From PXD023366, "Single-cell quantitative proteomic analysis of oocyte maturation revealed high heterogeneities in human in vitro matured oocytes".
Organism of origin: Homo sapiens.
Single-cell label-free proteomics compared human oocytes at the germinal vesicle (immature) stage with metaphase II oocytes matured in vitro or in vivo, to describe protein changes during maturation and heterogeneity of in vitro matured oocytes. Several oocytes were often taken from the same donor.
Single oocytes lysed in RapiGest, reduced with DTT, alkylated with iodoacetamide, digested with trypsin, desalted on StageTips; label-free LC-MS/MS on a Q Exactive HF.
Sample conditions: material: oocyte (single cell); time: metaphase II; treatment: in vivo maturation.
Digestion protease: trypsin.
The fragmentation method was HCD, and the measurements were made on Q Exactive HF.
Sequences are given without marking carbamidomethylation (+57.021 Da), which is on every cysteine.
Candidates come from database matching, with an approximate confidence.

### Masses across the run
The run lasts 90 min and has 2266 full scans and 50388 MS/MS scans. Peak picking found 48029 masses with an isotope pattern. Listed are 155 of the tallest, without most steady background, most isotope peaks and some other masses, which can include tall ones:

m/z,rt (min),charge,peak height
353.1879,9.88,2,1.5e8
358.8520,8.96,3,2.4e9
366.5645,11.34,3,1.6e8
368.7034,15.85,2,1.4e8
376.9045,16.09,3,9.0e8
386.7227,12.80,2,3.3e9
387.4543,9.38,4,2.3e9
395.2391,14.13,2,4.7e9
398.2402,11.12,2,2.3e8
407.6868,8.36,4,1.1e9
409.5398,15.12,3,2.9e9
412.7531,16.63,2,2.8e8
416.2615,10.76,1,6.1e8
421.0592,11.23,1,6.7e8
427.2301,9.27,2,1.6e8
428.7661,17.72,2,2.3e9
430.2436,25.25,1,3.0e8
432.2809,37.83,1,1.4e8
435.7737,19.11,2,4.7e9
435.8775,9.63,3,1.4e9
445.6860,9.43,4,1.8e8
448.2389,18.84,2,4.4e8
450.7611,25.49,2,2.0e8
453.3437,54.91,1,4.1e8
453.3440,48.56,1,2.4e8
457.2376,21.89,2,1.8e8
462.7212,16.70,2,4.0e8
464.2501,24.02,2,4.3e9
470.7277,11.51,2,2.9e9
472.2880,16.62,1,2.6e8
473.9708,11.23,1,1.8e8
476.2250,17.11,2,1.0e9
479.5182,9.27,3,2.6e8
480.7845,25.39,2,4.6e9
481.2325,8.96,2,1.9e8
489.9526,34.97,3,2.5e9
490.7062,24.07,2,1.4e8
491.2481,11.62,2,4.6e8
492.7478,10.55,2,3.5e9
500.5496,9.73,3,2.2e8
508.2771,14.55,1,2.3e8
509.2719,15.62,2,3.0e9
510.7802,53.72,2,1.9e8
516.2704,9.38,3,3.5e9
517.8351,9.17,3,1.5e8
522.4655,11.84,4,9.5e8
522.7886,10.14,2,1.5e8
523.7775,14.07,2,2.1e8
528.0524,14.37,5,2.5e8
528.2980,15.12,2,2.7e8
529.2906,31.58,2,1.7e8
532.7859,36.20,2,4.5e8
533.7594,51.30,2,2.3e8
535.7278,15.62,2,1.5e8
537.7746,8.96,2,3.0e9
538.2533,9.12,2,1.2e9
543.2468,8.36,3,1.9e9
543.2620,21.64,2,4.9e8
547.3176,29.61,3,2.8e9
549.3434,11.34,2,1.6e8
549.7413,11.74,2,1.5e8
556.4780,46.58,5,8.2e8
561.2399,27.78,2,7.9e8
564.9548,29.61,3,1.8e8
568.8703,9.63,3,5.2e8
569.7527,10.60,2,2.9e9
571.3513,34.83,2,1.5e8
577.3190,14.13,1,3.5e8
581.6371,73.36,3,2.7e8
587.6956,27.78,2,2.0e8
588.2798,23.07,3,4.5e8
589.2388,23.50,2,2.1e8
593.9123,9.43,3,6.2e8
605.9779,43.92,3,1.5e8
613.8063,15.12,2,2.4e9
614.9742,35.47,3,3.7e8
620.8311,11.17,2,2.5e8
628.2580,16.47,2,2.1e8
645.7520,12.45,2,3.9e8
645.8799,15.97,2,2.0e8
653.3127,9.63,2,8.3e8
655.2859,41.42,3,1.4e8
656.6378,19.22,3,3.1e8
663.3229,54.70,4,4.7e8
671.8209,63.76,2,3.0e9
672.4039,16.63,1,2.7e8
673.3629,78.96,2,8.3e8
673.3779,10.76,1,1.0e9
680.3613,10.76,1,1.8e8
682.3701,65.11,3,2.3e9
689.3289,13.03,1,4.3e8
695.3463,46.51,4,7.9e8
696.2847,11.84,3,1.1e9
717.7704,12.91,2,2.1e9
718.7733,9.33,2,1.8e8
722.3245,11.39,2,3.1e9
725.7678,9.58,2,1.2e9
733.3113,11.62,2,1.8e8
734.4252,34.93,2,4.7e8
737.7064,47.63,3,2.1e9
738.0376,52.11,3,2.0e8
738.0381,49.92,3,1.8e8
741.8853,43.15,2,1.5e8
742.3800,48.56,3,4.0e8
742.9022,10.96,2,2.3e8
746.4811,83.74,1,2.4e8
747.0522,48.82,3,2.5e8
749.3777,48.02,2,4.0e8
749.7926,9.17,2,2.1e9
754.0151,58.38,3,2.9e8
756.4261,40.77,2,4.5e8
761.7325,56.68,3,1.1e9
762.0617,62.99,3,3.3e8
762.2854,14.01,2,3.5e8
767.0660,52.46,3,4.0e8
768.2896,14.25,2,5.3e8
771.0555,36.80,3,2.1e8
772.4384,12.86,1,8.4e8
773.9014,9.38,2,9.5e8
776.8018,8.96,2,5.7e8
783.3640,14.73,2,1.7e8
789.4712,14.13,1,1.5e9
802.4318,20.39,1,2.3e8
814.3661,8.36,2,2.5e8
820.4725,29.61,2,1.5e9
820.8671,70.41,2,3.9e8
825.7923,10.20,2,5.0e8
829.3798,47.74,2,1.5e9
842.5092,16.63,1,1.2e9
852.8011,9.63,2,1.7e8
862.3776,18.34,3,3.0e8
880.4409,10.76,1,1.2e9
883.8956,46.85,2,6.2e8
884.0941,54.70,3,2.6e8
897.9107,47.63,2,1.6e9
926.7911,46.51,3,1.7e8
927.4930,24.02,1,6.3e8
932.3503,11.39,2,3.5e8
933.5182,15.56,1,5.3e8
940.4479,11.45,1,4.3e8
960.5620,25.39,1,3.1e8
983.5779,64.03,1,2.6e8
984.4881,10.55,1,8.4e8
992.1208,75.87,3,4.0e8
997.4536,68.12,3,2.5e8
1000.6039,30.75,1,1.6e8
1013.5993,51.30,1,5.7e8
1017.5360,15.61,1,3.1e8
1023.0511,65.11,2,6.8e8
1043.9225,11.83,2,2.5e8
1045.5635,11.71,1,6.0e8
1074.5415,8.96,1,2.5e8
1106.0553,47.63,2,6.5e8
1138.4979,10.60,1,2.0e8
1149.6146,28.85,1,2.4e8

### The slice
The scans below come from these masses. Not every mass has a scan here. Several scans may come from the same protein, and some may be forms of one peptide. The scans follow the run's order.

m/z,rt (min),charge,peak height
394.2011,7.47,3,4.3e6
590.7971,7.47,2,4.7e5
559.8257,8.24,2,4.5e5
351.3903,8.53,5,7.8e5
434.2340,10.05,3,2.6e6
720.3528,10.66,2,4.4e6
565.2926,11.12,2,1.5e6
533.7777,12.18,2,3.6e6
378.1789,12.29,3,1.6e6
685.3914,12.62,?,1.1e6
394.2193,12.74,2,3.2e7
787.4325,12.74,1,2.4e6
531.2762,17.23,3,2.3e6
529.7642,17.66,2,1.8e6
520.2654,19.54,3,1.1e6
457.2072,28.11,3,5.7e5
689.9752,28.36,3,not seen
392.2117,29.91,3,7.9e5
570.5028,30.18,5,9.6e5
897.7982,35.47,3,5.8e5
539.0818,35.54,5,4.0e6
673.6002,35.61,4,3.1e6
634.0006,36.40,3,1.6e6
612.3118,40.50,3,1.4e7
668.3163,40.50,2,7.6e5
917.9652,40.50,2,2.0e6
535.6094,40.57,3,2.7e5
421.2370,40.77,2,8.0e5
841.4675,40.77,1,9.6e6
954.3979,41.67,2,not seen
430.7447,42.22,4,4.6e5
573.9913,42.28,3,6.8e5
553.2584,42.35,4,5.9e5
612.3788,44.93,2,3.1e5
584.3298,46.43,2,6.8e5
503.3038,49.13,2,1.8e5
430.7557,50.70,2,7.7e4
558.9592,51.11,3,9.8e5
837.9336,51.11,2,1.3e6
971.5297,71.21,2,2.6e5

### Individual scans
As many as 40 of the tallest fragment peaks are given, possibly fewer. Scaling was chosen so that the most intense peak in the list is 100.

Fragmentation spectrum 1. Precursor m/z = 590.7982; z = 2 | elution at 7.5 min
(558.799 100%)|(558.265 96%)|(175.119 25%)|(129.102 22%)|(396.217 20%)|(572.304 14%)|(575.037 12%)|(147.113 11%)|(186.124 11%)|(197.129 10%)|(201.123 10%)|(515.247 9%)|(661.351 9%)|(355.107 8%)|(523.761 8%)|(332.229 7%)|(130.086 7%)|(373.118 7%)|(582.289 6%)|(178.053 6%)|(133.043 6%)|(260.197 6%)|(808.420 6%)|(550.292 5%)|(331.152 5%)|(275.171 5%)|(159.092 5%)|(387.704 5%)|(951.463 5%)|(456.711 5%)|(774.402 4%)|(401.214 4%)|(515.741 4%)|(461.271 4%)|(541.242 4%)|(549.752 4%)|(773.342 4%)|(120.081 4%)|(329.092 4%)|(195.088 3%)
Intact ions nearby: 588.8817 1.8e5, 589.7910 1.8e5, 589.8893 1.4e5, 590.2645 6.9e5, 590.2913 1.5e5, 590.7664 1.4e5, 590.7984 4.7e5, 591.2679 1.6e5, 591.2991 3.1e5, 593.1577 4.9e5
Best match: LM[Oxidation]EPHRPER (confidence 0.90)
Source protein: Protein phosphatase 1F (PPM1F, P49593)
Annotation: 175.119: y1 | 401.214: y3 | 396.217: y6²⁺ | 774.402: y6-NH3 | 387.704: y6-NH3²⁺ | 197.129: b2-CH4SO | 558.799: precursor-CH4SO²⁺ | 582.289: precursor-NH3²⁺

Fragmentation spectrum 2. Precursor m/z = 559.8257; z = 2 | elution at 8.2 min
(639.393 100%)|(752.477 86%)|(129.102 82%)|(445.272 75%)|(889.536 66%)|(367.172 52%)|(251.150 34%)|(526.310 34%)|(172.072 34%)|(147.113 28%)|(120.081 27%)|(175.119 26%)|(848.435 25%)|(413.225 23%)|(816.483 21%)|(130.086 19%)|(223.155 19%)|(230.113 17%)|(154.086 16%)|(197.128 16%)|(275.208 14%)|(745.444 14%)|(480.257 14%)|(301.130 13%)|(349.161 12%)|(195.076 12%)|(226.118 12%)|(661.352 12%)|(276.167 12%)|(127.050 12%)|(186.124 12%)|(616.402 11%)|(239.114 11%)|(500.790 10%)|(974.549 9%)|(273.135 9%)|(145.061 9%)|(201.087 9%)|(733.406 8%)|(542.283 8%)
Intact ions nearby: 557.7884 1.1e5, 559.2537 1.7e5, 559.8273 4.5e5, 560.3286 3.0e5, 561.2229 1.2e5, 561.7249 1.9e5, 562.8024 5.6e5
Best match: TQHLLIHTR (confidence 0.99)
Source protein: Zinc finger protein 840 (ZNF840P, A6NDX5)
Annotation: 175.119: y1 | 276.167: y2 | 413.225: y3 | 526.310: y4 | 639.393: y5 | 752.477: y6 | 889.536: y7 | 445.272: y7²⁺ | 230.113: b2 | 367.172: b3 | 480.257: b4 | 500.790: y8-NH3²⁺ | 349.161: b3-H2O | 223.155: int HL-CO | 239.114: int HT | 251.150: int HL
Probably mixed in: GSGTAEVELKK (2+), giving 145.061: b2 | 147.113: y1 | 275.208: y2 | 616.402: y5 | 745.444: y6 | 816.483: y7 | 974.549: y9

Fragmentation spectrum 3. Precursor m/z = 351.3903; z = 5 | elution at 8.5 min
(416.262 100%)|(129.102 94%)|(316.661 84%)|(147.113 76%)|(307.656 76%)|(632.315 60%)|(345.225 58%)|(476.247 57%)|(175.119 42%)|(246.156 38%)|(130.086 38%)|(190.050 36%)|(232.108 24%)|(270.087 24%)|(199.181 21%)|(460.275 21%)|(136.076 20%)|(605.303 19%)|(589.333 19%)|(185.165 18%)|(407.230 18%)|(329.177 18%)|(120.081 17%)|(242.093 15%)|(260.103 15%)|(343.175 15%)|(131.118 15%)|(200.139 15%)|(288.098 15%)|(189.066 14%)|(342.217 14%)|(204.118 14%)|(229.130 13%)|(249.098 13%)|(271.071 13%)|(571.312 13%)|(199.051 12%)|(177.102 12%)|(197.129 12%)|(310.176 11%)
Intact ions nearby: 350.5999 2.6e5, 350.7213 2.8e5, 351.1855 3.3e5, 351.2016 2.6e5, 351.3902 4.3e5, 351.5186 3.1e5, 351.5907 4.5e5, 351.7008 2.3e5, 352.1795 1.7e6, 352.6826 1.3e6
Best match: VIQHQSMHSGLKPYK (confidence 0.60); or something else (confidence 0.40)
Source protein: Zinc finger protein 840 (ZNF840P, A6NDX5), if the peptide is right
Annotation: 147.113: y1 | 310.176: y2 | 407.230: y3 | 204.118: y3²⁺ | 129.102: y1-H2O | 130.086: y1-NH3 | 460.275: b4-H2O | 185.165: a2 | 136.076: imm. Y

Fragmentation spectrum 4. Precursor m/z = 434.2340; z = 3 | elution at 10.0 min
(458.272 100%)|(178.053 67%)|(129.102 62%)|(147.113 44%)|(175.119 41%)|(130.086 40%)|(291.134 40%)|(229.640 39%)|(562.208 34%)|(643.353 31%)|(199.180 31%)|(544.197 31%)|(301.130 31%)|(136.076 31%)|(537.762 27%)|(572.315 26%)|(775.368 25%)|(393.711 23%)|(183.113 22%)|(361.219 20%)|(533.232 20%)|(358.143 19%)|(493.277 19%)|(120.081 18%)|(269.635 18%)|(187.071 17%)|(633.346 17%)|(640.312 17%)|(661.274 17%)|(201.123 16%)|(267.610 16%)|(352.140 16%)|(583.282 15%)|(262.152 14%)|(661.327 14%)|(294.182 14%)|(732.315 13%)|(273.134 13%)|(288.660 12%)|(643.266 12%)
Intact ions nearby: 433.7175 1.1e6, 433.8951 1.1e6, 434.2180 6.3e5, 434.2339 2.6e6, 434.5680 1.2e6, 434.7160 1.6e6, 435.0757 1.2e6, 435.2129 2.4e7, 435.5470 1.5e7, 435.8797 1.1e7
Best match: IIGELNKENDR (confidence 0.90)
Source protein: GTP-binding protein 10 (GTPBP10, A4D1E9)
Annotation: 175.119: y1 | 533.232: y4 | 661.327: y5 | 775.368: y6 | 537.762: y9²⁺ | 199.180: a2

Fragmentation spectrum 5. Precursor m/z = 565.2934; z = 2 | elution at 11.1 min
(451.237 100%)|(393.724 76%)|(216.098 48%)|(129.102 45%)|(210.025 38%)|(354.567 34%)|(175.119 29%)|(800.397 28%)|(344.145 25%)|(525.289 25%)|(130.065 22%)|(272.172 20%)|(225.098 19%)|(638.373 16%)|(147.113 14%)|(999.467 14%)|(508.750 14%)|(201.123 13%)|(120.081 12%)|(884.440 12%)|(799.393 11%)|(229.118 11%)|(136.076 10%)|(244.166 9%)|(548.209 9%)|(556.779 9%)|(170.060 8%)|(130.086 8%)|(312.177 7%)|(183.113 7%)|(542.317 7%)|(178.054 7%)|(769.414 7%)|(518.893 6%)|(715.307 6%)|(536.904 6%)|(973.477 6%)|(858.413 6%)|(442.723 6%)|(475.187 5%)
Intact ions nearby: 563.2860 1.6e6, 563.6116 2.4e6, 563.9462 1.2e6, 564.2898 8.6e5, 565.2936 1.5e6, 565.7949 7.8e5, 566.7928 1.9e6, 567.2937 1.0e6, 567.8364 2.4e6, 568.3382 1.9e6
Best match: LDDMINRPR (confidence 0.99)
Source protein: Ubiquitin carboxyl-terminal hydrolase 9X (USP9X, Q93008) (or a close relative)
Annotation: 175.119: y1 | 272.172: y2 | 542.317: y4 | 393.724: y6²⁺ | 451.237: y7²⁺ | 508.750: y8²⁺ | 229.118: b2 | 344.145: b3 | 475.187: b4 | 858.413: b7 | 525.289: y4-NH3 | 638.373: y5-NH3 | 769.414: y6-NH3 | 884.440: y7-NH3 | 442.723: y7-NH3²⁺ | 999.467: y8-NH3 | 201.123: a2 | 556.779: precursor-NH3²⁺

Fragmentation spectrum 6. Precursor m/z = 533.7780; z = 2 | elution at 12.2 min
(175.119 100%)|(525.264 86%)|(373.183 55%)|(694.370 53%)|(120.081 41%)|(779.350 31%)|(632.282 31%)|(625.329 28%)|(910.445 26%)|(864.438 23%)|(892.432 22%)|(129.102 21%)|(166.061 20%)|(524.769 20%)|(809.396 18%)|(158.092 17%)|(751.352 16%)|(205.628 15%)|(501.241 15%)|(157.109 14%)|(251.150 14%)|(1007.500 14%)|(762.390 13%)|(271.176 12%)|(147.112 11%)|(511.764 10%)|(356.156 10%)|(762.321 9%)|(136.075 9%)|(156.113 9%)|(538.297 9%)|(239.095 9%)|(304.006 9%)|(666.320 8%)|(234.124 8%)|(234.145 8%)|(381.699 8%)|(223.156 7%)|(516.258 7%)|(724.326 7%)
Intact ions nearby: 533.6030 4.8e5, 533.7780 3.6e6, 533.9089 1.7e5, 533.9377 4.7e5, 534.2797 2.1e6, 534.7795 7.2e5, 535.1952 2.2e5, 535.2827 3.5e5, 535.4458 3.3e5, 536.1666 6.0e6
Best match: RTDQMFLR (confidence 0.99)
Source protein: Protein phosphatase 1F (PPM1F, P49593)
Annotation: 175.119: y1 | 694.370: y5 | 809.396: y6 | 910.445: y7 | 373.183: b3 | 501.241: b4 | 632.282: b5 | 779.350: b6 | 892.432: b7 | 157.109: y1-H2O | 158.092: y1-NH3 | 271.176: y2-NH3 | 356.156: b3-NH3 | 762.321: b6-NH3 | 751.352: a6 | 864.438: a7 | 524.769: precursor-H2O²⁺ | 525.264: precursor-NH3²⁺ | 120.081: imm. F

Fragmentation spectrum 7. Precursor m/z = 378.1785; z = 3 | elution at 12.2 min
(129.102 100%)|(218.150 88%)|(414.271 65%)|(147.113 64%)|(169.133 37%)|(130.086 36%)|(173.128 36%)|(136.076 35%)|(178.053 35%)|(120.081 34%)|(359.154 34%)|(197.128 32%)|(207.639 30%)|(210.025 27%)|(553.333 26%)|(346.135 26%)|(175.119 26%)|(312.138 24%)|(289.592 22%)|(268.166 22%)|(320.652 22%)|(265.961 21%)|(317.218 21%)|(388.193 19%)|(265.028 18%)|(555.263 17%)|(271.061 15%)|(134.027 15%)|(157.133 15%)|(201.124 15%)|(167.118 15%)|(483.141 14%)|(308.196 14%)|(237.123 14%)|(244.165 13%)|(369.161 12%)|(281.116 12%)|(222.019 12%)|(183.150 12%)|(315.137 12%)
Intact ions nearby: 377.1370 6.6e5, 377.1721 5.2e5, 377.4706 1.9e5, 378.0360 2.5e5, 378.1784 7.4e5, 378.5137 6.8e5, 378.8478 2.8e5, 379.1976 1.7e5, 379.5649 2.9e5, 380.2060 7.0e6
Best match: DKDPPIPVAK plus an iron(III) ion in place of three protons (+52.911 Da), site not determined (confidence 0.40); or something else (confidence 0.60)
Source protein: Protein disulfide-isomerase A4 (PDIA4, P13667), if the peptide is right
Annotation: 147.113: y1 | 218.150: y2 | 317.218: y3 | 414.271: y4 | 207.639: y4²⁺ | 129.102: y1-H2O | 130.086: y1-NH3 | 201.124: y2-NH3 | 268.166: int PVA | 308.196: int PPI

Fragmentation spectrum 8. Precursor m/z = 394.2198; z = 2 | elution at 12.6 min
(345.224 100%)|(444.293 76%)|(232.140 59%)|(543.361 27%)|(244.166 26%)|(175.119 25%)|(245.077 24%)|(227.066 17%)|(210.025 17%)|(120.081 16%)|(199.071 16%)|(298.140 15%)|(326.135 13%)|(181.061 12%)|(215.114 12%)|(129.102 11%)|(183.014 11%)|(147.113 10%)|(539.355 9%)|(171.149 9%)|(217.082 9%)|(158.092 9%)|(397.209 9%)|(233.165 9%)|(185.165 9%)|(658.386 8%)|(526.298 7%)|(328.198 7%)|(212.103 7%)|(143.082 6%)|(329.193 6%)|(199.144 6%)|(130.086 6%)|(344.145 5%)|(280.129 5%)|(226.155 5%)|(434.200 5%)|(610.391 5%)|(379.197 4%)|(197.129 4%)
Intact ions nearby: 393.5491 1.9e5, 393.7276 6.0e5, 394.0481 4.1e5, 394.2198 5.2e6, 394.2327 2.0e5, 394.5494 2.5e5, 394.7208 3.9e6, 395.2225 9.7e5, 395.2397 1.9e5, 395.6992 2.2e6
Best match: EDVVLGR (confidence 0.99)
Source protein: T-cell leukemia/lymphoma protein 1A (TCL1A, P56279)
Annotation: 175.119: y1 | 232.140: y2 | 345.224: y3 | 444.293: y4 | 543.361: y5 | 658.386: y6 | 245.077: b2 | 344.145: b3 | 158.092: y1-NH3 | 215.114: y2-NH3 | 328.198: y3-NH3 | 227.066: b2-H2O | 326.135: b3-H2O | 217.082: a2 | 171.149: int VV-CO | 199.144: int VV

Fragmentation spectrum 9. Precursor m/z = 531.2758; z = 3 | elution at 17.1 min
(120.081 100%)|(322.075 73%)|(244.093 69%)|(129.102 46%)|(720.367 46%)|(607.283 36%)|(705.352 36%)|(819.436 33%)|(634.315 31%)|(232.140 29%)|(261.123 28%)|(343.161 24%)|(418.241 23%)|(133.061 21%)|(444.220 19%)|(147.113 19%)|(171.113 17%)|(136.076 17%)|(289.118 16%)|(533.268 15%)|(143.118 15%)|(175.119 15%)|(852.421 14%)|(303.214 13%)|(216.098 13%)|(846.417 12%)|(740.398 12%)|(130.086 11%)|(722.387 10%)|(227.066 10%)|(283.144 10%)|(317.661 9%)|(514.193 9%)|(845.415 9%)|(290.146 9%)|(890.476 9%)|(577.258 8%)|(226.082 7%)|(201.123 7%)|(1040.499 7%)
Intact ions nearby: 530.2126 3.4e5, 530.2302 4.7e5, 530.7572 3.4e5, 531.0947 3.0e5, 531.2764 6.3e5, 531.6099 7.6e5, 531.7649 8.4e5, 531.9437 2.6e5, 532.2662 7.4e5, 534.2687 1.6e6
Best match: KLFYSTFATDDRK (confidence 0.99)
Source protein: Enoyl-CoA hydratase, mitochondrial (ECHS1, P30084)
Annotation: 147.113: y1 | 303.214: y2 | 418.241: y3 | 533.268: y4 | 634.315: y5 | 317.661: y5²⁺ | 705.352: y6 | 852.421: y7 | 1040.499: y9 | 740.398: b6 | 129.102: y1-H2O | 130.086: y1-NH3 | 722.387: b6-H2O | 120.081: imm. F | 136.076: imm. Y

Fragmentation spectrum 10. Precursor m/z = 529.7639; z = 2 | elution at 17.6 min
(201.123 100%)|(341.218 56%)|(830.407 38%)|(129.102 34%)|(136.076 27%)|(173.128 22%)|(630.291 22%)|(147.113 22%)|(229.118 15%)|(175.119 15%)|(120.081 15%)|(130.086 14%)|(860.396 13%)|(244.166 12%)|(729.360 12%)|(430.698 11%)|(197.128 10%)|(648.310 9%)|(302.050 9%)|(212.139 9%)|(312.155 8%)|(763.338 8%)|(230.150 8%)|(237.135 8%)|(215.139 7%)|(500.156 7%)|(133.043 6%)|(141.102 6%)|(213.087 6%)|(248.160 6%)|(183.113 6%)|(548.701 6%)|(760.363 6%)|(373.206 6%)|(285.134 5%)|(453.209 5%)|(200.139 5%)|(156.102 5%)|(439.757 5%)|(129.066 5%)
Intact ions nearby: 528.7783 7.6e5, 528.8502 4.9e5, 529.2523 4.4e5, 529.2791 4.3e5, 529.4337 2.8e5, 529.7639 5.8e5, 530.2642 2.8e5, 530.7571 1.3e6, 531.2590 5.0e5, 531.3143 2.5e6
Best match: DITVCEPPK (confidence 0.85); or DLTVCEPPK (confidence 0.15)
The sequence fits with Ile and with Leu.
Source protein: Protein LSM14 homolog B (LSM14B, Q9BX40) (or a close relative)
Annotation, taking the likeliest candidate: 147.113: y1 | 244.166: y2 | 341.218: y3 | 630.291: y5 | 729.360: y6 | 830.407: y7 | 229.118: b2 | 129.102: y1-H2O | 130.086: y1-NH3 | 312.155: b3-H2O | 201.123: a2 | 197.128: int IT-H2O | 215.139: int IT | 133.043: imm. C(cam)

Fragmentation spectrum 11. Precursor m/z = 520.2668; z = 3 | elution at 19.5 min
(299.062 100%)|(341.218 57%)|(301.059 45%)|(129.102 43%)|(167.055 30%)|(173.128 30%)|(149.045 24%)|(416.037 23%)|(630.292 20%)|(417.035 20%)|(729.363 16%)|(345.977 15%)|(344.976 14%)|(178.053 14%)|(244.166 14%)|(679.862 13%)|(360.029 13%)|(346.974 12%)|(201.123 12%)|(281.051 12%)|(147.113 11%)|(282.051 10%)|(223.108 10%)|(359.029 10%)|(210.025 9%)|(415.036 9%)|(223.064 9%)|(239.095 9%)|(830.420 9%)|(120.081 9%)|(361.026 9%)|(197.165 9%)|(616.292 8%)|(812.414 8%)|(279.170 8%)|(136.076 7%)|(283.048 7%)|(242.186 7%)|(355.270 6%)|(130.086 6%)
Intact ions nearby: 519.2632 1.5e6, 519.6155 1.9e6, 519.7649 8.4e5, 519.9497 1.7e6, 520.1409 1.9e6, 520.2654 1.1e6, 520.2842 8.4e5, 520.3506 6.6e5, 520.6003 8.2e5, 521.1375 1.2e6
Against scan 10, this peptide measures about 500.27 Da heavier. Shared peaks include that scan's y1, y2, y3, y5 and y6.
Best match: GSDIKDITVCEPPK (confidence 0.75); or GSDIKDLTVCEPPK (confidence 0.15)
The sequence fits with Ile and with Leu.
Source protein: Protein LSM14 homolog B (LSM14B, Q9BX40) (or a close relative)
Annotation, taking the likeliest candidate: 147.113: y1 | 244.166: y2 | 341.218: y3 | 630.292: y5 | 729.363: y6 | 616.292: b6 | 830.420: b8 | 129.102: y1-H2O | 130.086: y1-NH3 | 812.414: b8-H2O

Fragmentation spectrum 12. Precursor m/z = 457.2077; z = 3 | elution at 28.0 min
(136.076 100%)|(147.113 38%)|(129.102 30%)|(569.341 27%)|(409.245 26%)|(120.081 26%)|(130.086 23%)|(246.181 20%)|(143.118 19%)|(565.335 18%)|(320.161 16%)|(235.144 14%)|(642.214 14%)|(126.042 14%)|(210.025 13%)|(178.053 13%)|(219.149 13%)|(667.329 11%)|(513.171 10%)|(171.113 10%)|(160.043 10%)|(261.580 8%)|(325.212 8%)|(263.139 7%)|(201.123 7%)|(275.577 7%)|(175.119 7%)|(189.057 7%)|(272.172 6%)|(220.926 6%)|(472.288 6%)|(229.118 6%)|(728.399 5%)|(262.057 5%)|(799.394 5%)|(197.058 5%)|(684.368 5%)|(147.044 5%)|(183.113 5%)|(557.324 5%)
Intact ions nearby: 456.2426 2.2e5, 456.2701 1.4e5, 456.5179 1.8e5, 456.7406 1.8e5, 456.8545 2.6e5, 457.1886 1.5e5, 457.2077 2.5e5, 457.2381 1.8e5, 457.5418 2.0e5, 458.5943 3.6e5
Best match: SCAVAEYGVYVK and an aluminium ion in place of three protons (+23.958 Da), position not fixed by the fragments (confidence 0.40); or something else (confidence 0.60)
Source protein: Haptoglobin (HP, P00738) (or a close relative), if the peptide is right
Annotation: 147.113: y1 | 246.181: y2 | 409.245: y3 | 565.335: y5 | 728.399: y6 | 642.214: b6 | 129.102: y1-H2O | 130.086: y1-NH3 | 143.118: int AV-CO | 171.113: int AV | 235.144: int VY-CO | 263.139: int VY | 320.161: int YGV | 136.076: imm. Y

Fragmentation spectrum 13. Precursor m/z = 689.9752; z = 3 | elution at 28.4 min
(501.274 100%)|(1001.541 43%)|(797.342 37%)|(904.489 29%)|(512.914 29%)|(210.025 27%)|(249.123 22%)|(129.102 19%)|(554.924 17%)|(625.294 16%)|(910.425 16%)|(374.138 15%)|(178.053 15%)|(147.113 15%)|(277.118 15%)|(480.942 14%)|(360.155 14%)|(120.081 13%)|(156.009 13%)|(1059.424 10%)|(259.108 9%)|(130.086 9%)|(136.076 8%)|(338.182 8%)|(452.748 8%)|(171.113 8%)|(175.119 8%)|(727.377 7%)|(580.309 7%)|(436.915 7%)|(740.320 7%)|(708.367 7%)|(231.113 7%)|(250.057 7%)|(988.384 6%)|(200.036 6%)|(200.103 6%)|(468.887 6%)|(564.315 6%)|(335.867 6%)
Best match: AGETQEDQEAVLGDGTEYR (confidence 0.90)
Source protein: NACHT, LRR and PYD domains-containing protein 14 (NLRP14, Q86W24)
Annotation: 175.119: y1 | 338.182: y2 | 625.294: y5 | 740.320: y6 | 797.342: y7 | 910.425: y8 | 988.384: b9 | 1059.424: b10 | 136.076: imm. Y
Probably mixed in: EFTPPVQAAYQK (2+), giving 147.113: y1 | 277.118: b2 | 580.309: y5 | 708.367: y6 | 904.489: y8 | 1001.541: y9

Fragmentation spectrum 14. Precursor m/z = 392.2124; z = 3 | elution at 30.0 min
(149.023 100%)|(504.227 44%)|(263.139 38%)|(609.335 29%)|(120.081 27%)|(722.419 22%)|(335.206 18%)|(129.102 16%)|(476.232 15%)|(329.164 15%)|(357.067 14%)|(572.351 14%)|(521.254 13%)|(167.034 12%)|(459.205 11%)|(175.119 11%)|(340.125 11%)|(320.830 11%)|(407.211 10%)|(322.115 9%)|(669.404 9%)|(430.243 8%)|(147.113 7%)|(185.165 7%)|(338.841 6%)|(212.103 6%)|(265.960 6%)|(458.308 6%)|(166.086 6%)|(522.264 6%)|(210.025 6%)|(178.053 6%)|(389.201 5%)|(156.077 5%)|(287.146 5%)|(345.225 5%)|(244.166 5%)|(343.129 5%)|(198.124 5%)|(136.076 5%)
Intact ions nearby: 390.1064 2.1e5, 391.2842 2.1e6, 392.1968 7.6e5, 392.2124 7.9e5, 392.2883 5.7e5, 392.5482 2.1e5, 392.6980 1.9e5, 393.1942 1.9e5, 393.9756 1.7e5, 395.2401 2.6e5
Best match: LSN[Deamidated]HISSLFR (confidence 0.70); or something else (confidence 0.30)
Source protein: Glucose-6-phosphate 1-dehydrogenase (G6PD, P11413), if the peptide is right
Annotation: 175.119: y1 | 609.335: y5 | 722.419: y6 | 430.243: y7²⁺ | 522.264: y9-H2O²⁺ | 120.081: imm. F

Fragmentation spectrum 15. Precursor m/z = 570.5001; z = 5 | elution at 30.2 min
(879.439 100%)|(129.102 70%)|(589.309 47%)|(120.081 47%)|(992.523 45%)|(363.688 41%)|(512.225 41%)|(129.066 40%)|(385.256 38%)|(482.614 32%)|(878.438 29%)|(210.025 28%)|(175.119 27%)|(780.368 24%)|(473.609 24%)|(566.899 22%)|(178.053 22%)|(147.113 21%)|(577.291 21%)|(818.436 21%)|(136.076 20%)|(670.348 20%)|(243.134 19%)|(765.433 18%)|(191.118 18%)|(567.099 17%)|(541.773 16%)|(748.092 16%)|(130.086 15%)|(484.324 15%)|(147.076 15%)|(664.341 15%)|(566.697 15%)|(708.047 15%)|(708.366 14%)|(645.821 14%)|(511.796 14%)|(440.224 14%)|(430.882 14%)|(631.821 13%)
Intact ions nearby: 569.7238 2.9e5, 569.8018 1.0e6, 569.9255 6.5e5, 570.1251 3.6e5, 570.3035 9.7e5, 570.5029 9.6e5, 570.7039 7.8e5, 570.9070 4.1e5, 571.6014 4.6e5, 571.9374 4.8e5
Best match: RSPTFHLGDAAHLQAEIHTGSHVPLR picked at isotope +1 (confidence 0.65); or RSPTFHLGDAAHLQ[Deamidated]AEIHTGSHVPLR (confidence 0.20); or something else (confidence 0.15)
The extra dalton could be deamidation or an isotope peak.
Source protein: Zona pellucida sperm-binding protein 3 (ZP3, P21754)
Annotation, taking the likeliest candidate: 175.119: y1 | 385.256: y3 | 484.324: y4 | 765.433: y7 | 670.348: y19³⁺ | 708.047: y20³⁺ | 589.309: b5 | 363.688: b6²⁺ | 541.773: b10²⁺ | 577.291: b11²⁺ | 645.821: b12²⁺ | 430.882: b12³⁺ | 879.439: b8-NH3 | 440.224: b8-NH3²⁺ | 566.697: precursor-H2O⁵⁺ | 566.899: precursor-NH3⁵⁺ | 243.134: int EI | 120.081: imm. F | 567.099: precursor-NH3⁵⁺ 13C

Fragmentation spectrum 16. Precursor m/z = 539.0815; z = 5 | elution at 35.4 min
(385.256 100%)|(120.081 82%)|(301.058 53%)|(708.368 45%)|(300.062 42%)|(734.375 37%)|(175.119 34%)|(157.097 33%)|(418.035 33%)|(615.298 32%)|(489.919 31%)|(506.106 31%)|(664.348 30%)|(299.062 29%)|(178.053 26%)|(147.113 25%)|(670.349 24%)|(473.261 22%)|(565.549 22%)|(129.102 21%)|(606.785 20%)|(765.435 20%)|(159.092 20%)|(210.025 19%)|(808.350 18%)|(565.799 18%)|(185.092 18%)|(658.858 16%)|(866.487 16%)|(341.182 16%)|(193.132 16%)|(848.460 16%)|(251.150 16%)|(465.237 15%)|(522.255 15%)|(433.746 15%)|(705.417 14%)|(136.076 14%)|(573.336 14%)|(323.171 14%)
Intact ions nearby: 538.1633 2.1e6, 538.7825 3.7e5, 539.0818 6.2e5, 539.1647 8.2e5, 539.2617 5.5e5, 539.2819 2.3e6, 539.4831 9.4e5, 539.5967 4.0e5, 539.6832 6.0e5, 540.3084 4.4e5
Best match: SPTFHLGDAAHLQAEIHTGSHVPLR (confidence 0.90)
Source protein: Zona pellucida sperm-binding protein 3 (ZP3, P21754)
Annotation: 175.119: y1 | 385.256: y3 | 193.132: y3²⁺ | 765.435: y7 | 866.487: y8 | 433.746: y8²⁺ | 658.858: y12²⁺ | 670.349: y19³⁺ | 185.092: b2 | 157.097: a2 | 120.081: imm. F

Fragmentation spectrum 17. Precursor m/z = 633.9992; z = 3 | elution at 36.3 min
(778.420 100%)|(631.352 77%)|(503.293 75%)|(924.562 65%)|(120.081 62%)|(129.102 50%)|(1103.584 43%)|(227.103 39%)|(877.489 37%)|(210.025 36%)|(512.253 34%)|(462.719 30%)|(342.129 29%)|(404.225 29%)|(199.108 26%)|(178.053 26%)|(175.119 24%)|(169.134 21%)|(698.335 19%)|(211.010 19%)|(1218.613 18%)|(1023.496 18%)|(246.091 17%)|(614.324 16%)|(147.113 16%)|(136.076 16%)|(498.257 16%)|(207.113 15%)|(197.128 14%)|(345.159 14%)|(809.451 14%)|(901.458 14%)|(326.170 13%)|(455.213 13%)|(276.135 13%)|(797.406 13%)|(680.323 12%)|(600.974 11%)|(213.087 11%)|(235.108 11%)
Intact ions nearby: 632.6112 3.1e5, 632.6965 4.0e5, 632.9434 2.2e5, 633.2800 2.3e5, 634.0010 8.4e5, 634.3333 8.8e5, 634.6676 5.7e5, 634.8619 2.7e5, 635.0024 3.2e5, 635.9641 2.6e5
Best match: VPEDLKDPEVFQVQTR (confidence 0.99)
Source protein: Developmental pluripotency-associated 5 protein (DPPA5, A6NC42)
Annotation: 175.119: y1 | 404.225: y3 | 503.293: y4 | 631.352: y5 | 778.420: y6 | 877.489: y7 | 1103.584: y9 | 1218.613: y10 | 600.974: y15³⁺ | 197.128: b2 | 326.170: b3 | 797.406: b7 | 1023.496: b9 | 512.253: b9²⁺ | 614.324: y5-NH3 | 169.134: a2 | 199.108: int PE-CO | 213.087: int DP | 227.103: int PE | 276.135: int FQ | 342.129: int PED | 455.213: int PEDL | 698.335: int PEDLKD | 120.081: imm. F

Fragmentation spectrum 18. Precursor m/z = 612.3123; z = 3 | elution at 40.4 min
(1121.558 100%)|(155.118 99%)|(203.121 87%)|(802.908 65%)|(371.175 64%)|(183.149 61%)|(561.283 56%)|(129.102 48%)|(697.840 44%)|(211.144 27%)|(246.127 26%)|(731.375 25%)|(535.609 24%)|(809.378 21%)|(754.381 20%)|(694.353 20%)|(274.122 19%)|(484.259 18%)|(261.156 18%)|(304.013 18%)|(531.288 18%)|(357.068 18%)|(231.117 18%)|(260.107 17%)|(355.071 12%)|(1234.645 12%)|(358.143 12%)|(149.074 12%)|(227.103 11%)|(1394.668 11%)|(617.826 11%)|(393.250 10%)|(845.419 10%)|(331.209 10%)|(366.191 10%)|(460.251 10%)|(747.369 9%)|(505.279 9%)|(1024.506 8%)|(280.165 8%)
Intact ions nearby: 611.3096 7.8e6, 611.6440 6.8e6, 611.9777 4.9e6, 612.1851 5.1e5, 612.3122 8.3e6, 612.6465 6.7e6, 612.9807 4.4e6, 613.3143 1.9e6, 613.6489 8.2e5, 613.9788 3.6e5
Best match: VMPICLPSKDYAEVGR (confidence 0.99)
Source protein: Haptoglobin (HP, P00738)
Annotation: 331.209: y3 | 460.251: y4 | 531.288: y5 | 694.353: y6 | 809.378: y7 | 1024.506: y9 | 1121.558: y10 | 561.283: y10²⁺ | 1234.645: y11 | 617.826: y11²⁺ | 1394.668: y12 | 697.840: y12²⁺ | 754.381: y13²⁺ | 802.908: y14²⁺ | 535.609: y14³⁺ | 231.117: b2 | 203.121: a2 | 183.149: int PI-CO | 211.144: int PI | 246.127: int IC-CO | 274.122: int IC | 371.175: int PIC | 484.259: int PICL

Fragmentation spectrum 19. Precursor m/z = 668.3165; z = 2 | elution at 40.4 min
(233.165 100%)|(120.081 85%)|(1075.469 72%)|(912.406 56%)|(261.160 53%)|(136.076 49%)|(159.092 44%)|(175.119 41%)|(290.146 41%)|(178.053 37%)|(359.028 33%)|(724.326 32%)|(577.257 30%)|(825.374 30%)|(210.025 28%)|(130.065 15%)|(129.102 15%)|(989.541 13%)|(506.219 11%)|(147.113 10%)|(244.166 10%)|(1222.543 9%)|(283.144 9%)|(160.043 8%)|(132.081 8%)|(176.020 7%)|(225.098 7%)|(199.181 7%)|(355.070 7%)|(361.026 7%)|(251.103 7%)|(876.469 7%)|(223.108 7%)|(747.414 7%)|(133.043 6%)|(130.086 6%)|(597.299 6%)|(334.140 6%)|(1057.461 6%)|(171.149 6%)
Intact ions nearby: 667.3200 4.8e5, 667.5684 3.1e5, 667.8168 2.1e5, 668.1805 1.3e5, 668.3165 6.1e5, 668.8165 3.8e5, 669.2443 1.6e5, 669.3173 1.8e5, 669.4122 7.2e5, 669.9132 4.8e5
Best match: LFYSTFATDDR (confidence 0.99)
Source protein: Enoyl-CoA hydratase, mitochondrial (ECHS1, P30084)
Annotation: 175.119: y1 | 290.146: y2 | 506.219: y4 | 577.257: y5 | 724.326: y6 | 825.374: y7 | 912.406: y8 | 1075.469: y9 | 1222.543: y10 | 261.160: b2 | 1057.461: y9-H2O | 233.165: a2 | 223.108: int YS-CO | 251.103: int YS | 120.081: imm. F | 136.076: imm. Y

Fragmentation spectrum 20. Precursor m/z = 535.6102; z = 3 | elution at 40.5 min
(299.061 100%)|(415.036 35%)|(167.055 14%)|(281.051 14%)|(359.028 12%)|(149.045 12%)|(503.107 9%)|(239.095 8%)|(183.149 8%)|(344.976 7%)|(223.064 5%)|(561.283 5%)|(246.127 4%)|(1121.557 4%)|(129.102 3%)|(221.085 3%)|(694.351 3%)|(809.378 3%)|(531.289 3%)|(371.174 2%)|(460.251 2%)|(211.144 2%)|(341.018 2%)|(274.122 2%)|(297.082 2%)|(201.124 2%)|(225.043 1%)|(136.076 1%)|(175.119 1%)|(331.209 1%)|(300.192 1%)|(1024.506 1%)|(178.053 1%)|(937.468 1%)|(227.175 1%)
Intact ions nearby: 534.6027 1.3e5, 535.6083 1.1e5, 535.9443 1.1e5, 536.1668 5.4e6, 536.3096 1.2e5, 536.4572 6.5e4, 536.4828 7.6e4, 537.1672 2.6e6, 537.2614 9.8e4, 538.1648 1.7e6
Compared with scan 18, this peptide measures about 230.11 Da lighter. Shared peaks include that scan's y3, y4, y5, y6, y7, y9, y10 and y10²⁺.
Best match: PICLPSKDYAEVGR (confidence 0.90)
Source protein: Haptoglobin (HP, P00738)
Annotation: 175.119: y1 | 331.209: y3 | 460.251: y4 | 531.289: y5 | 694.351: y6 | 809.378: y7 | 937.468: y8 | 1024.506: y9 | 1121.557: y10 | 561.283: y10²⁺ | 211.144: b2 | 371.174: b3 | 183.149: a2 | 136.076: imm. Y

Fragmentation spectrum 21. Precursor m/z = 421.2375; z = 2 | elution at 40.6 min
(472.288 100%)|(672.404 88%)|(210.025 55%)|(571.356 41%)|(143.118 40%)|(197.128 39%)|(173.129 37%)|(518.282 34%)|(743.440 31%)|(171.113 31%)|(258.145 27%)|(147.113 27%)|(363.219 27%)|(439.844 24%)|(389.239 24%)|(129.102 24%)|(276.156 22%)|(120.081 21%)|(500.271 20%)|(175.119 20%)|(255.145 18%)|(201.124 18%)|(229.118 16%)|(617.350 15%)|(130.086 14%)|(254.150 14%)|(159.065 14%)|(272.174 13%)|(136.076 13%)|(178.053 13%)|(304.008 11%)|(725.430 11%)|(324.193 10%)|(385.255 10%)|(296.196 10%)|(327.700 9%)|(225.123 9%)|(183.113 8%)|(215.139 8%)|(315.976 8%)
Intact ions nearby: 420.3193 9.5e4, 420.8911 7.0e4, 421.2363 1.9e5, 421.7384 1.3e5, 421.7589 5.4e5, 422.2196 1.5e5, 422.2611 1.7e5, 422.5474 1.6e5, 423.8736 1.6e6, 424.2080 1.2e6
Best match: [Gln->pyro-Glu]-QLVEIEK (confidence 0.99)
Source protein: Haptoglobin (HP, P00738) (or a close relative)
Annotation: 147.113: y1 | 276.156: y2 | 389.239: y3 | 518.282: y4 | 617.350: y5 | 225.123: b2 | 324.193: b3 | 129.102: y1-H2O | 130.086: y1-NH3 | 258.145: y2-H2O | 500.271: y4-H2O | 197.128: a2 | 296.196: a3

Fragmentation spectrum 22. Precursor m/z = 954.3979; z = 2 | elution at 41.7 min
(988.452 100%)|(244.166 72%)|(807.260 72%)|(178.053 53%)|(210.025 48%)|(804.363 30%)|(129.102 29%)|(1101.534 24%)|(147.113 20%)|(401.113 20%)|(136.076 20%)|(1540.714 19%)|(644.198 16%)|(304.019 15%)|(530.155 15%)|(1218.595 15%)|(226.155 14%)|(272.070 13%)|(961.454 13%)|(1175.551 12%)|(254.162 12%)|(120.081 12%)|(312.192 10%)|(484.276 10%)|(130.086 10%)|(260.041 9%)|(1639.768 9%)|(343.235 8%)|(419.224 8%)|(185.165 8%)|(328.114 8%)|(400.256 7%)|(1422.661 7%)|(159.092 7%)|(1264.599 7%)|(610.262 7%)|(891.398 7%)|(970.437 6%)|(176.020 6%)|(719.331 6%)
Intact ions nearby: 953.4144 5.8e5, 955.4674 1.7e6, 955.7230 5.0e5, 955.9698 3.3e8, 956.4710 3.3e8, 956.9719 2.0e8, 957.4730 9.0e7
Best match: CQ[Ammonia-loss]EENYLPSPCQSGQK (confidence 0.75); or something else (confidence 0.25)
Source protein: Oxytocin-neurophysin 1 (OXT, P01178) (or a close relative), if the peptide is right
Annotation: 147.113: y1 | 419.224: y4 | 804.363: y7 | 891.398: y8 | 988.452: y9 | 1101.534: y10 | 1264.599: y11 | 272.070: b2 | 401.113: b3 | 530.155: b4 | 644.198: b5 | 807.260: b6 | 129.102: y1-H2O | 130.086: y1-NH3 | 970.437: y9-H2O | 136.076: imm. Y

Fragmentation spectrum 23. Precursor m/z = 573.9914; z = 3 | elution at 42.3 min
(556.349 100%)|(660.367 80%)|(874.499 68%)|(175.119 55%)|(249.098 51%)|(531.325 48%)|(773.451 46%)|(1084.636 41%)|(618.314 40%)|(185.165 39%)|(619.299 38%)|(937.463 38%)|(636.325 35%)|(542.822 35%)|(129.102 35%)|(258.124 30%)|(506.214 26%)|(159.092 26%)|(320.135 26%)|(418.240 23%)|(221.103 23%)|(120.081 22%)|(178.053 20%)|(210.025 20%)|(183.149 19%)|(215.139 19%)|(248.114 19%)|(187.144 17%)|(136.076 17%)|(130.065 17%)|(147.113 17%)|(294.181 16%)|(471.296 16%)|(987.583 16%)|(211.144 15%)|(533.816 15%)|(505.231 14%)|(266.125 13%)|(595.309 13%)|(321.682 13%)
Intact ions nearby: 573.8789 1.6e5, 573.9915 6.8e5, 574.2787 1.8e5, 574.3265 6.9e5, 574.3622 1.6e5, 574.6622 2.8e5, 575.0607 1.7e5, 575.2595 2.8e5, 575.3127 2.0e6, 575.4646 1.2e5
Best match: QHAWLPLTIEIKDR (confidence 0.99)
Source protein: T-cell leukemia/lymphoma protein 1A (TCL1A, P56279)
Annotation: 175.119: y1 | 418.240: y3 | 531.325: y4 | 660.367: y5 | 773.451: y6 | 874.499: y7 | 987.583: y8 | 1084.636: y9 | 542.822: y9²⁺ | 266.125: b2 | 636.325: b5 | 321.682: y5-H2O²⁺ | 533.816: y9-H2O²⁺ | 248.114: b2-H2O | 249.098: b2-NH3 | 320.135: b3-NH3 | 505.231: b4-H2O | 506.214: b4-NH3 | 618.314: b5-H2O | 619.299: b5-NH3 | 183.149: int LP-CO | 187.144: int LT-CO | 211.144: int LP | 215.139: int LT | 258.124: int AW | 159.092: imm. W

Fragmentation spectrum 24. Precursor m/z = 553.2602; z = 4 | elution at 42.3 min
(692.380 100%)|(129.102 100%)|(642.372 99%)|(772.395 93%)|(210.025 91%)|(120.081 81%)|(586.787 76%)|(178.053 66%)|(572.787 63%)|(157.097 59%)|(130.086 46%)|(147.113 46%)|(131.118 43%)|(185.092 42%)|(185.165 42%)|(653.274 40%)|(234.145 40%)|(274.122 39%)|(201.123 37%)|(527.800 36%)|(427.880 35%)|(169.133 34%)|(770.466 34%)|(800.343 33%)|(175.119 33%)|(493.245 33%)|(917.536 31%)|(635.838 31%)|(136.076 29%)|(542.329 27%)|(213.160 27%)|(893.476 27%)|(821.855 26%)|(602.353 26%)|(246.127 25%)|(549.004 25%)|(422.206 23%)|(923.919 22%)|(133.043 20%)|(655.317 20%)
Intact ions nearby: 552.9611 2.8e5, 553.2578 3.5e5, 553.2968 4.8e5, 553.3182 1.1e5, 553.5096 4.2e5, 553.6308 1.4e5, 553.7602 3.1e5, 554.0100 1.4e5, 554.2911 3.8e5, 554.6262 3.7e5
Best match: SPVGVQPILNEHTFCAGMSK with a potassium ion in place of a proton (+37.956 Da); the site is not settled (confidence 0.40); or something else (confidence 0.60)
Source protein: Haptoglobin (HP, P00738), if the peptide is right
Annotation: 147.113: y1 | 234.145: y2 | 422.206: y4 | 493.245: y5 | 653.274: y6 | 800.343: y7 | 821.855: y14²⁺ | 185.092: b2 | 655.317: b12²⁺ | 129.102: y1-H2O | 130.086: y1-NH3 | 157.097: a2 | 549.004: precursor-NH3⁴⁺ | 120.081: imm. F | 133.043: imm. C(cam)

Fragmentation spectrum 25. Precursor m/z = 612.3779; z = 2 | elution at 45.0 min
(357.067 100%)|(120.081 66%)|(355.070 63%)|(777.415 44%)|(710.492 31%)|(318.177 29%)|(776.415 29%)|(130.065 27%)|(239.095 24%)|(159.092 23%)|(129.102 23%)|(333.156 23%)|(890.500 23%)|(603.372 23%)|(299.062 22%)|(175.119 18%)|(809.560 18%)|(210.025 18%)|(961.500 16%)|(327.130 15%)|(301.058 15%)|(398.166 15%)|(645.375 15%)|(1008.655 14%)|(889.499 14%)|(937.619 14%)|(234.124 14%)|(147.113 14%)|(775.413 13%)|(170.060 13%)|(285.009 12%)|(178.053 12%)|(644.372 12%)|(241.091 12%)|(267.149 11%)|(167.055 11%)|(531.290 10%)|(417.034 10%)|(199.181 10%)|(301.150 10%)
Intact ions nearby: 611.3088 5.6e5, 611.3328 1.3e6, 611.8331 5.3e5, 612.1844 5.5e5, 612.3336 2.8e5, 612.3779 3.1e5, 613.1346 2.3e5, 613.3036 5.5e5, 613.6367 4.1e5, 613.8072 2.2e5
Best match: QSAGAVVIILPR (confidence 0.90)
Source protein: BOS complex subunit NCLN (NCLN, Q969V3)
Annotation: 175.119: y1 | 710.492: y6 | 809.560: y7 | 937.619: y9 | 1008.655: y10 | 327.130: b4-NH3 | 398.166: b5-NH3 | 603.372: precursor-H2O²⁺

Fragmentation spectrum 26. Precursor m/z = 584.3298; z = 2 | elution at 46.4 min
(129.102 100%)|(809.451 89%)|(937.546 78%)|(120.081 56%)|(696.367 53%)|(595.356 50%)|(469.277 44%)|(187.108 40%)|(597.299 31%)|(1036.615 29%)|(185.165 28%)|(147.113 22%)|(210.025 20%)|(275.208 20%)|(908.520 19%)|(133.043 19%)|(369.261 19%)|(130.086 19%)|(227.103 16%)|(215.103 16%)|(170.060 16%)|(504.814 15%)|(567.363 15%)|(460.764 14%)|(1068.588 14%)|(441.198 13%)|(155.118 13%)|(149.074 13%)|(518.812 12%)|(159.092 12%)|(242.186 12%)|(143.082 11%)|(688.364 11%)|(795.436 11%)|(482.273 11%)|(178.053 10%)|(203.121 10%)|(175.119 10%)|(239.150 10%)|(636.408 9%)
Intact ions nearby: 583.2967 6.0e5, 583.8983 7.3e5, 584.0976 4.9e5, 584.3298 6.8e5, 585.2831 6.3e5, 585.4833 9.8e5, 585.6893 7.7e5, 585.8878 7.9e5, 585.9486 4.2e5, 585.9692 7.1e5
Best match: no peptide assigned

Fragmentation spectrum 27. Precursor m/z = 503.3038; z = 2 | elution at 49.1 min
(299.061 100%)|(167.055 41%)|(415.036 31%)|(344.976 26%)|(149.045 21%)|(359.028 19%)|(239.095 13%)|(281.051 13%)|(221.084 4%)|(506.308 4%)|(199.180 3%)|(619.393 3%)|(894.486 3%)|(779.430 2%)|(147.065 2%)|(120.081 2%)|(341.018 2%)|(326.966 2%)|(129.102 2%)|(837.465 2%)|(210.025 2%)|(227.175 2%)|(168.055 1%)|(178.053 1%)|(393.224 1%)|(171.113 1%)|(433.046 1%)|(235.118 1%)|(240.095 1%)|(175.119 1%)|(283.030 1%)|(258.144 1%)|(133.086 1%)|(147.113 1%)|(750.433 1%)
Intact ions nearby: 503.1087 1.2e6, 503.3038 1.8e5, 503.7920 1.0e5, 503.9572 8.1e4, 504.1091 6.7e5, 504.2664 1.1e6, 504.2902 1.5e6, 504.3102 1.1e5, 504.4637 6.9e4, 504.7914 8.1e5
Best match: LLVELGFSK (confidence 0.90)
Source protein: Ribonucleoside-diphosphate reductase subunit M2 B (RRM2B, Q7LG56)
Annotation: 147.113: y1 | 779.430: y7 | 227.175: b2 | 129.102: y1-H2O | 199.180: a2 | 120.081: imm. F

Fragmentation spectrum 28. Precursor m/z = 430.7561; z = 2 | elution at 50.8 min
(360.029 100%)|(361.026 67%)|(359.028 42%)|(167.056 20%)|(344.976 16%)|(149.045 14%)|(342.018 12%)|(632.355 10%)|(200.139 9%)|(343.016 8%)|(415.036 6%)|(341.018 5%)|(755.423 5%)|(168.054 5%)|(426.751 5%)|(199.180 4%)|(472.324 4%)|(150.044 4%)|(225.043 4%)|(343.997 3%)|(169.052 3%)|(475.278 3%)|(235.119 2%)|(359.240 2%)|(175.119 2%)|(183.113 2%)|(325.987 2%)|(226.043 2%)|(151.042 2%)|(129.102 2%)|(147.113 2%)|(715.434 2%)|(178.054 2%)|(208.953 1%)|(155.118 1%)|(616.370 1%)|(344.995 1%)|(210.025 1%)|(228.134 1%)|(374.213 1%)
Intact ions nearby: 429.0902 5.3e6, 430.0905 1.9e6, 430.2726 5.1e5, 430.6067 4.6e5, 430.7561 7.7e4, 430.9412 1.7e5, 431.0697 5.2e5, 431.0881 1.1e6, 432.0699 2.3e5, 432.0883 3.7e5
Best match: LPFLWGK (confidence 0.90)
Source protein: Zinc finger SWIM domain-containing protein 3 (ZSWIM3, Q96MP5)
Annotation: 147.113: y1 | 374.213: y6²⁺ | 129.102: y1-H2O

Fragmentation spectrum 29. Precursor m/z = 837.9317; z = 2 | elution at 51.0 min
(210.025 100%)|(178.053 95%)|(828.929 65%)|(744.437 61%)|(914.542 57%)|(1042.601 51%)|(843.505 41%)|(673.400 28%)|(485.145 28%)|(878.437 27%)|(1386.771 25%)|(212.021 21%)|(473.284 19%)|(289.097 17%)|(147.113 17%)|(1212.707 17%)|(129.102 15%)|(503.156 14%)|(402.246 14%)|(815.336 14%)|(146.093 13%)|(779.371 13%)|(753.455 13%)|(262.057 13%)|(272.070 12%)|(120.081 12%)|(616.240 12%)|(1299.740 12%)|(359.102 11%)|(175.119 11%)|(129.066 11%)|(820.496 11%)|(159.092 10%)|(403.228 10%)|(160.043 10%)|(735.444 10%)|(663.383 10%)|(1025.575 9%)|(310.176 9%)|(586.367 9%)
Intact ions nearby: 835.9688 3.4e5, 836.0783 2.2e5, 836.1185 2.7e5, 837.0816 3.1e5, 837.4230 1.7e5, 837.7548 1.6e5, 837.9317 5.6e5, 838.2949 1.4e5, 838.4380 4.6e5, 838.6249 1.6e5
Best match: QCSSGLQAVASIAGGIR (confidence 0.99)
Source protein: 3-ketoacyl-CoA thiolase, peroxisomal (ACAA1, P09110)
Annotation: 175.119: y1 | 402.246: y4 | 473.284: y5 | 586.367: y6 | 673.400: y7 | 744.437: y8 | 843.505: y9 | 914.542: y10 | 1042.601: y11 | 1212.707: y13 | 1299.740: y14 | 1386.771: y15 | 289.097: b2 | 1025.575: y11-NH3 | 272.070: b2-NH3 | 359.102: b3-NH3 | 503.156: b5-NH3 | 616.240: b6-NH3 | 815.336: b8-NH3 | 828.929: precursor-H2O²⁺ | 129.066: int AG

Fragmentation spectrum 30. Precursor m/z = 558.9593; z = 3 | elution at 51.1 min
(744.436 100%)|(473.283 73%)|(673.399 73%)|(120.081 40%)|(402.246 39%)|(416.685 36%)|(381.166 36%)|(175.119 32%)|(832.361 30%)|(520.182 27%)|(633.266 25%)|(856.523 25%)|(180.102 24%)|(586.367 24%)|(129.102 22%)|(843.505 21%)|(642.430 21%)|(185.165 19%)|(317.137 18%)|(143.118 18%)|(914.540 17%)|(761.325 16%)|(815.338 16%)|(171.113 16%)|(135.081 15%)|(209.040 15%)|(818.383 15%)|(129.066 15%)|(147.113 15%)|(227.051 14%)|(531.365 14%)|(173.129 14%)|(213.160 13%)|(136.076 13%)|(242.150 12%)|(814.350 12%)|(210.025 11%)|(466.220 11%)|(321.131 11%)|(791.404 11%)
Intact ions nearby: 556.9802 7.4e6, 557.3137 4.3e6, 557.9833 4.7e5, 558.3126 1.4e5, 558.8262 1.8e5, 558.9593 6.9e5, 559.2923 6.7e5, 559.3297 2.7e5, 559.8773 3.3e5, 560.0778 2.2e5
The same neutral mass as scan 29, in a different charge state and at about the same time. The peaks in common include that scan's y1, y4, y5, y6, y7, y8, y9 and y10.
Best match: QCSSGLQAVASIAGGIR (confidence 0.99)
Source protein: 3-ketoacyl-CoA thiolase, peroxisomal (ACAA1, P09110)
Annotation: 175.119: y1 | 402.246: y4 | 473.283: y5 | 586.367: y6 | 673.399: y7 | 744.436: y8 | 843.505: y9 | 914.540: y10 | 520.182: b5 | 633.266: b6 | 761.325: b7 | 832.361: b8 | 814.350: b8-H2O | 815.338: b8-NH3 | 129.066: int AG | 143.118: int GL-CO | 171.113: int GL | 242.150: int LQ

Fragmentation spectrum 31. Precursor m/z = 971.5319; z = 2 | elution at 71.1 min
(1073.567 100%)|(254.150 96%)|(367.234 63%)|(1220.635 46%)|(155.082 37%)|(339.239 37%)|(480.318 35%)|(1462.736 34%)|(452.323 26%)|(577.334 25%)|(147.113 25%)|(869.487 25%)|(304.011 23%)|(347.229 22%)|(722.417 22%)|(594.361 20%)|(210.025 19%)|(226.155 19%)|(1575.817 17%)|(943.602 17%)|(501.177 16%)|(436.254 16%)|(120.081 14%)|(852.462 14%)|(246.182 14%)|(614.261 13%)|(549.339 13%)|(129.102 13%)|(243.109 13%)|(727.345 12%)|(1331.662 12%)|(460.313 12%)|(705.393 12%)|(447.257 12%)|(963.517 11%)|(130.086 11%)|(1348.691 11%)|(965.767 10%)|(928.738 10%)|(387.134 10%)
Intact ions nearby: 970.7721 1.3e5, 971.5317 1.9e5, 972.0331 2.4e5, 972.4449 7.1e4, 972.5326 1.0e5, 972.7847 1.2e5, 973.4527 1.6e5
Best match: PGVLLNQFPCENLLTVK (confidence 0.99)
Source protein: Tubulin--tyrosine ligase-like protein 12 (TTLL12, Q14166)
Annotation: 147.113: y1 | 246.182: y2 | 347.229: y3 | 460.313: y4 | 1073.567: y9 | 1220.635: y10 | 1348.691: y11 | 1462.736: y12 | 1575.817: y13 | 155.082: b2 | 254.150: b3 | 367.234: b4 | 480.318: b5 | 594.361: b6 | 722.417: b7 | 869.487: b8 | 129.102: y1-H2O | 130.086: y1-NH3 | 1331.662: y11-NH3 | 577.334: b6-NH3 | 705.393: b7-NH3 | 852.462: b8-NH3 | 226.155: a3 | 339.239: a4 | 452.323: a5 | 243.109: int NQ | 387.134: int PCE | 501.177: int PCEN | 614.261: int PCENL | 727.345: int PCENLL | 120.081: imm. F

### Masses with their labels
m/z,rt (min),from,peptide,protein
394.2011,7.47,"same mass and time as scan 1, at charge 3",LM[Oxidation]EPHRPER,PPM1F
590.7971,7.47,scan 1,LM[Oxidation]EPHRPER,PPM1F
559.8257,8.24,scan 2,TQHLLIHTR,ZNF840P
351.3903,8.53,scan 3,VIQHQSMHSGLKPYK (uncertain),"ZNF840P, if the peptide is right"
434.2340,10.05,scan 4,IIGELNKENDR,GTPBP10
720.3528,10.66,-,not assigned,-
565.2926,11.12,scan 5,LDDMINRPR,USP9X (or a close relative)
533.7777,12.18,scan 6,RTDQMFLR,PPM1F
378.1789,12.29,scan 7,"DKDPPIPVAK plus an iron(III) ion in place of three protons (+52.911 Da), site not determined (only a guess)","PDIA4, if the peptide is right"
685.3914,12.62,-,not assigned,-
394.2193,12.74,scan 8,EDVVLGR,TCL1A
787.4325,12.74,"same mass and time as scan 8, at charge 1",EDVVLGR,TCL1A
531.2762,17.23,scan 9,KLFYSTFATDDRK,ECHS1
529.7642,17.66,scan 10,DITVCEPPK,LSM14B (or a close relative)
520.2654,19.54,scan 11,GSDIKDITVCEPPK (I or L uncertain),LSM14B (or a close relative)
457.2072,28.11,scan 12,"SCAVAEYGVYVK plus an aluminium ion in place of three protons (+23.958 Da), site not determined (only a guess)","HP (or a close relative), if the peptide is right"
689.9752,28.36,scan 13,AGETQEDQEAVLGDGTEYR,NLRP14
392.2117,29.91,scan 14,LSN[Deamidated]HISSLFR (uncertain),"G6PD, if the peptide is right"
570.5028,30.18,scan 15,RSPTFHLGDAAHLQAEIHTGSHVPLR picked at isotope +1 (uncertain),ZP3
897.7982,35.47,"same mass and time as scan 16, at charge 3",SPTFHLGDAAHLQAEIHTGSHVPLR,ZP3
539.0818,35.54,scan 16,SPTFHLGDAAHLQAEIHTGSHVPLR,ZP3
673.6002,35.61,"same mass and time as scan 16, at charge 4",SPTFHLGDAAHLQAEIHTGSHVPLR,ZP3
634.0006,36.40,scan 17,VPEDLKDPEVFQVQTR,DPPA5
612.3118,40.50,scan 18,VMPICLPSKDYAEVGR,HP
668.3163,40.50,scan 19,LFYSTFATDDR,ECHS1
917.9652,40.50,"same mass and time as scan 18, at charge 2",VMPICLPSKDYAEVGR,HP
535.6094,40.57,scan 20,PICLPSKDYAEVGR,HP
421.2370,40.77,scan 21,[Gln->pyro-Glu]-QLVEIEK,HP (or a close relative)
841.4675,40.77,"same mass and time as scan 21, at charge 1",[Gln->pyro-Glu]-QLVEIEK,HP (or a close relative)
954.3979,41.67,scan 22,CQ[Ammonia-loss]EENYLPSPCQSGQK (uncertain),"OXT (or a close relative), if the peptide is right"
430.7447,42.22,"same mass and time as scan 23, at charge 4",QHAWLPLTIEIKDR,TCL1A
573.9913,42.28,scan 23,QHAWLPLTIEIKDR,TCL1A
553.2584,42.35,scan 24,SPVGVQPILNEHTFCAGMSK with a potassium ion in place of a proton (+37.956 Da) (unlocalised) (only a guess),"HP, if the peptide is right"
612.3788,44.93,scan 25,QSAGAVVIILPR,NCLN
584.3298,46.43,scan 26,not assigned,-
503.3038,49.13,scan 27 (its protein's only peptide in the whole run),LLVELGFSK,RRM2B (rests on one peptide)
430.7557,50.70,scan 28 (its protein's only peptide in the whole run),LPFLWGK,ZSWIM3 (rests on one peptide)
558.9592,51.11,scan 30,QCSSGLQAVASIAGGIR,ACAA1
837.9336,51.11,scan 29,QCSSGLQAVASIAGGIR,ACAA1
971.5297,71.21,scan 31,PGVLLNQFPCENLLTVK,TTLL12

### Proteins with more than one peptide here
- Scans 1 and 6: 2 peptides of Protein phosphatase 1F (PPM1F, P49593). These scans cover residues 237-244 and 288-296 of its 454 residues.
- Scans 8 and 23: 2 peptides of T-cell leukemia/lymphoma protein 1A (TCL1A, P56279). These scans cover residues 31-44 and 54-60 of its 114 residues.
- Scans 9 and 19: 2 peptides of Enoyl-CoA hydratase, mitochondrial (ECHS1, P30084). These scans cover residues 261-273 of its 290 residues.
- Scans 10 and 11: 2 peptides of Protein LSM14 homolog B (LSM14B, Q9BX40). These scans cover residues 71-84 of its 385 residues. Each could also come from a close relative.
- Scans 15 and 16: 2 peptides of Zona pellucida sperm-binding protein 3 (ZP3, P21754). These scans cover residues 186-211 of its 424 residues.
- Scans 18, 20 and 21: 3 peptides of Haptoglobin (HP, P00738). These scans cover residues 229-235 and 262-277 of its 406 residues. 1 of the peptides could also come from a close relative. Scans 12 and 24 may belong here too.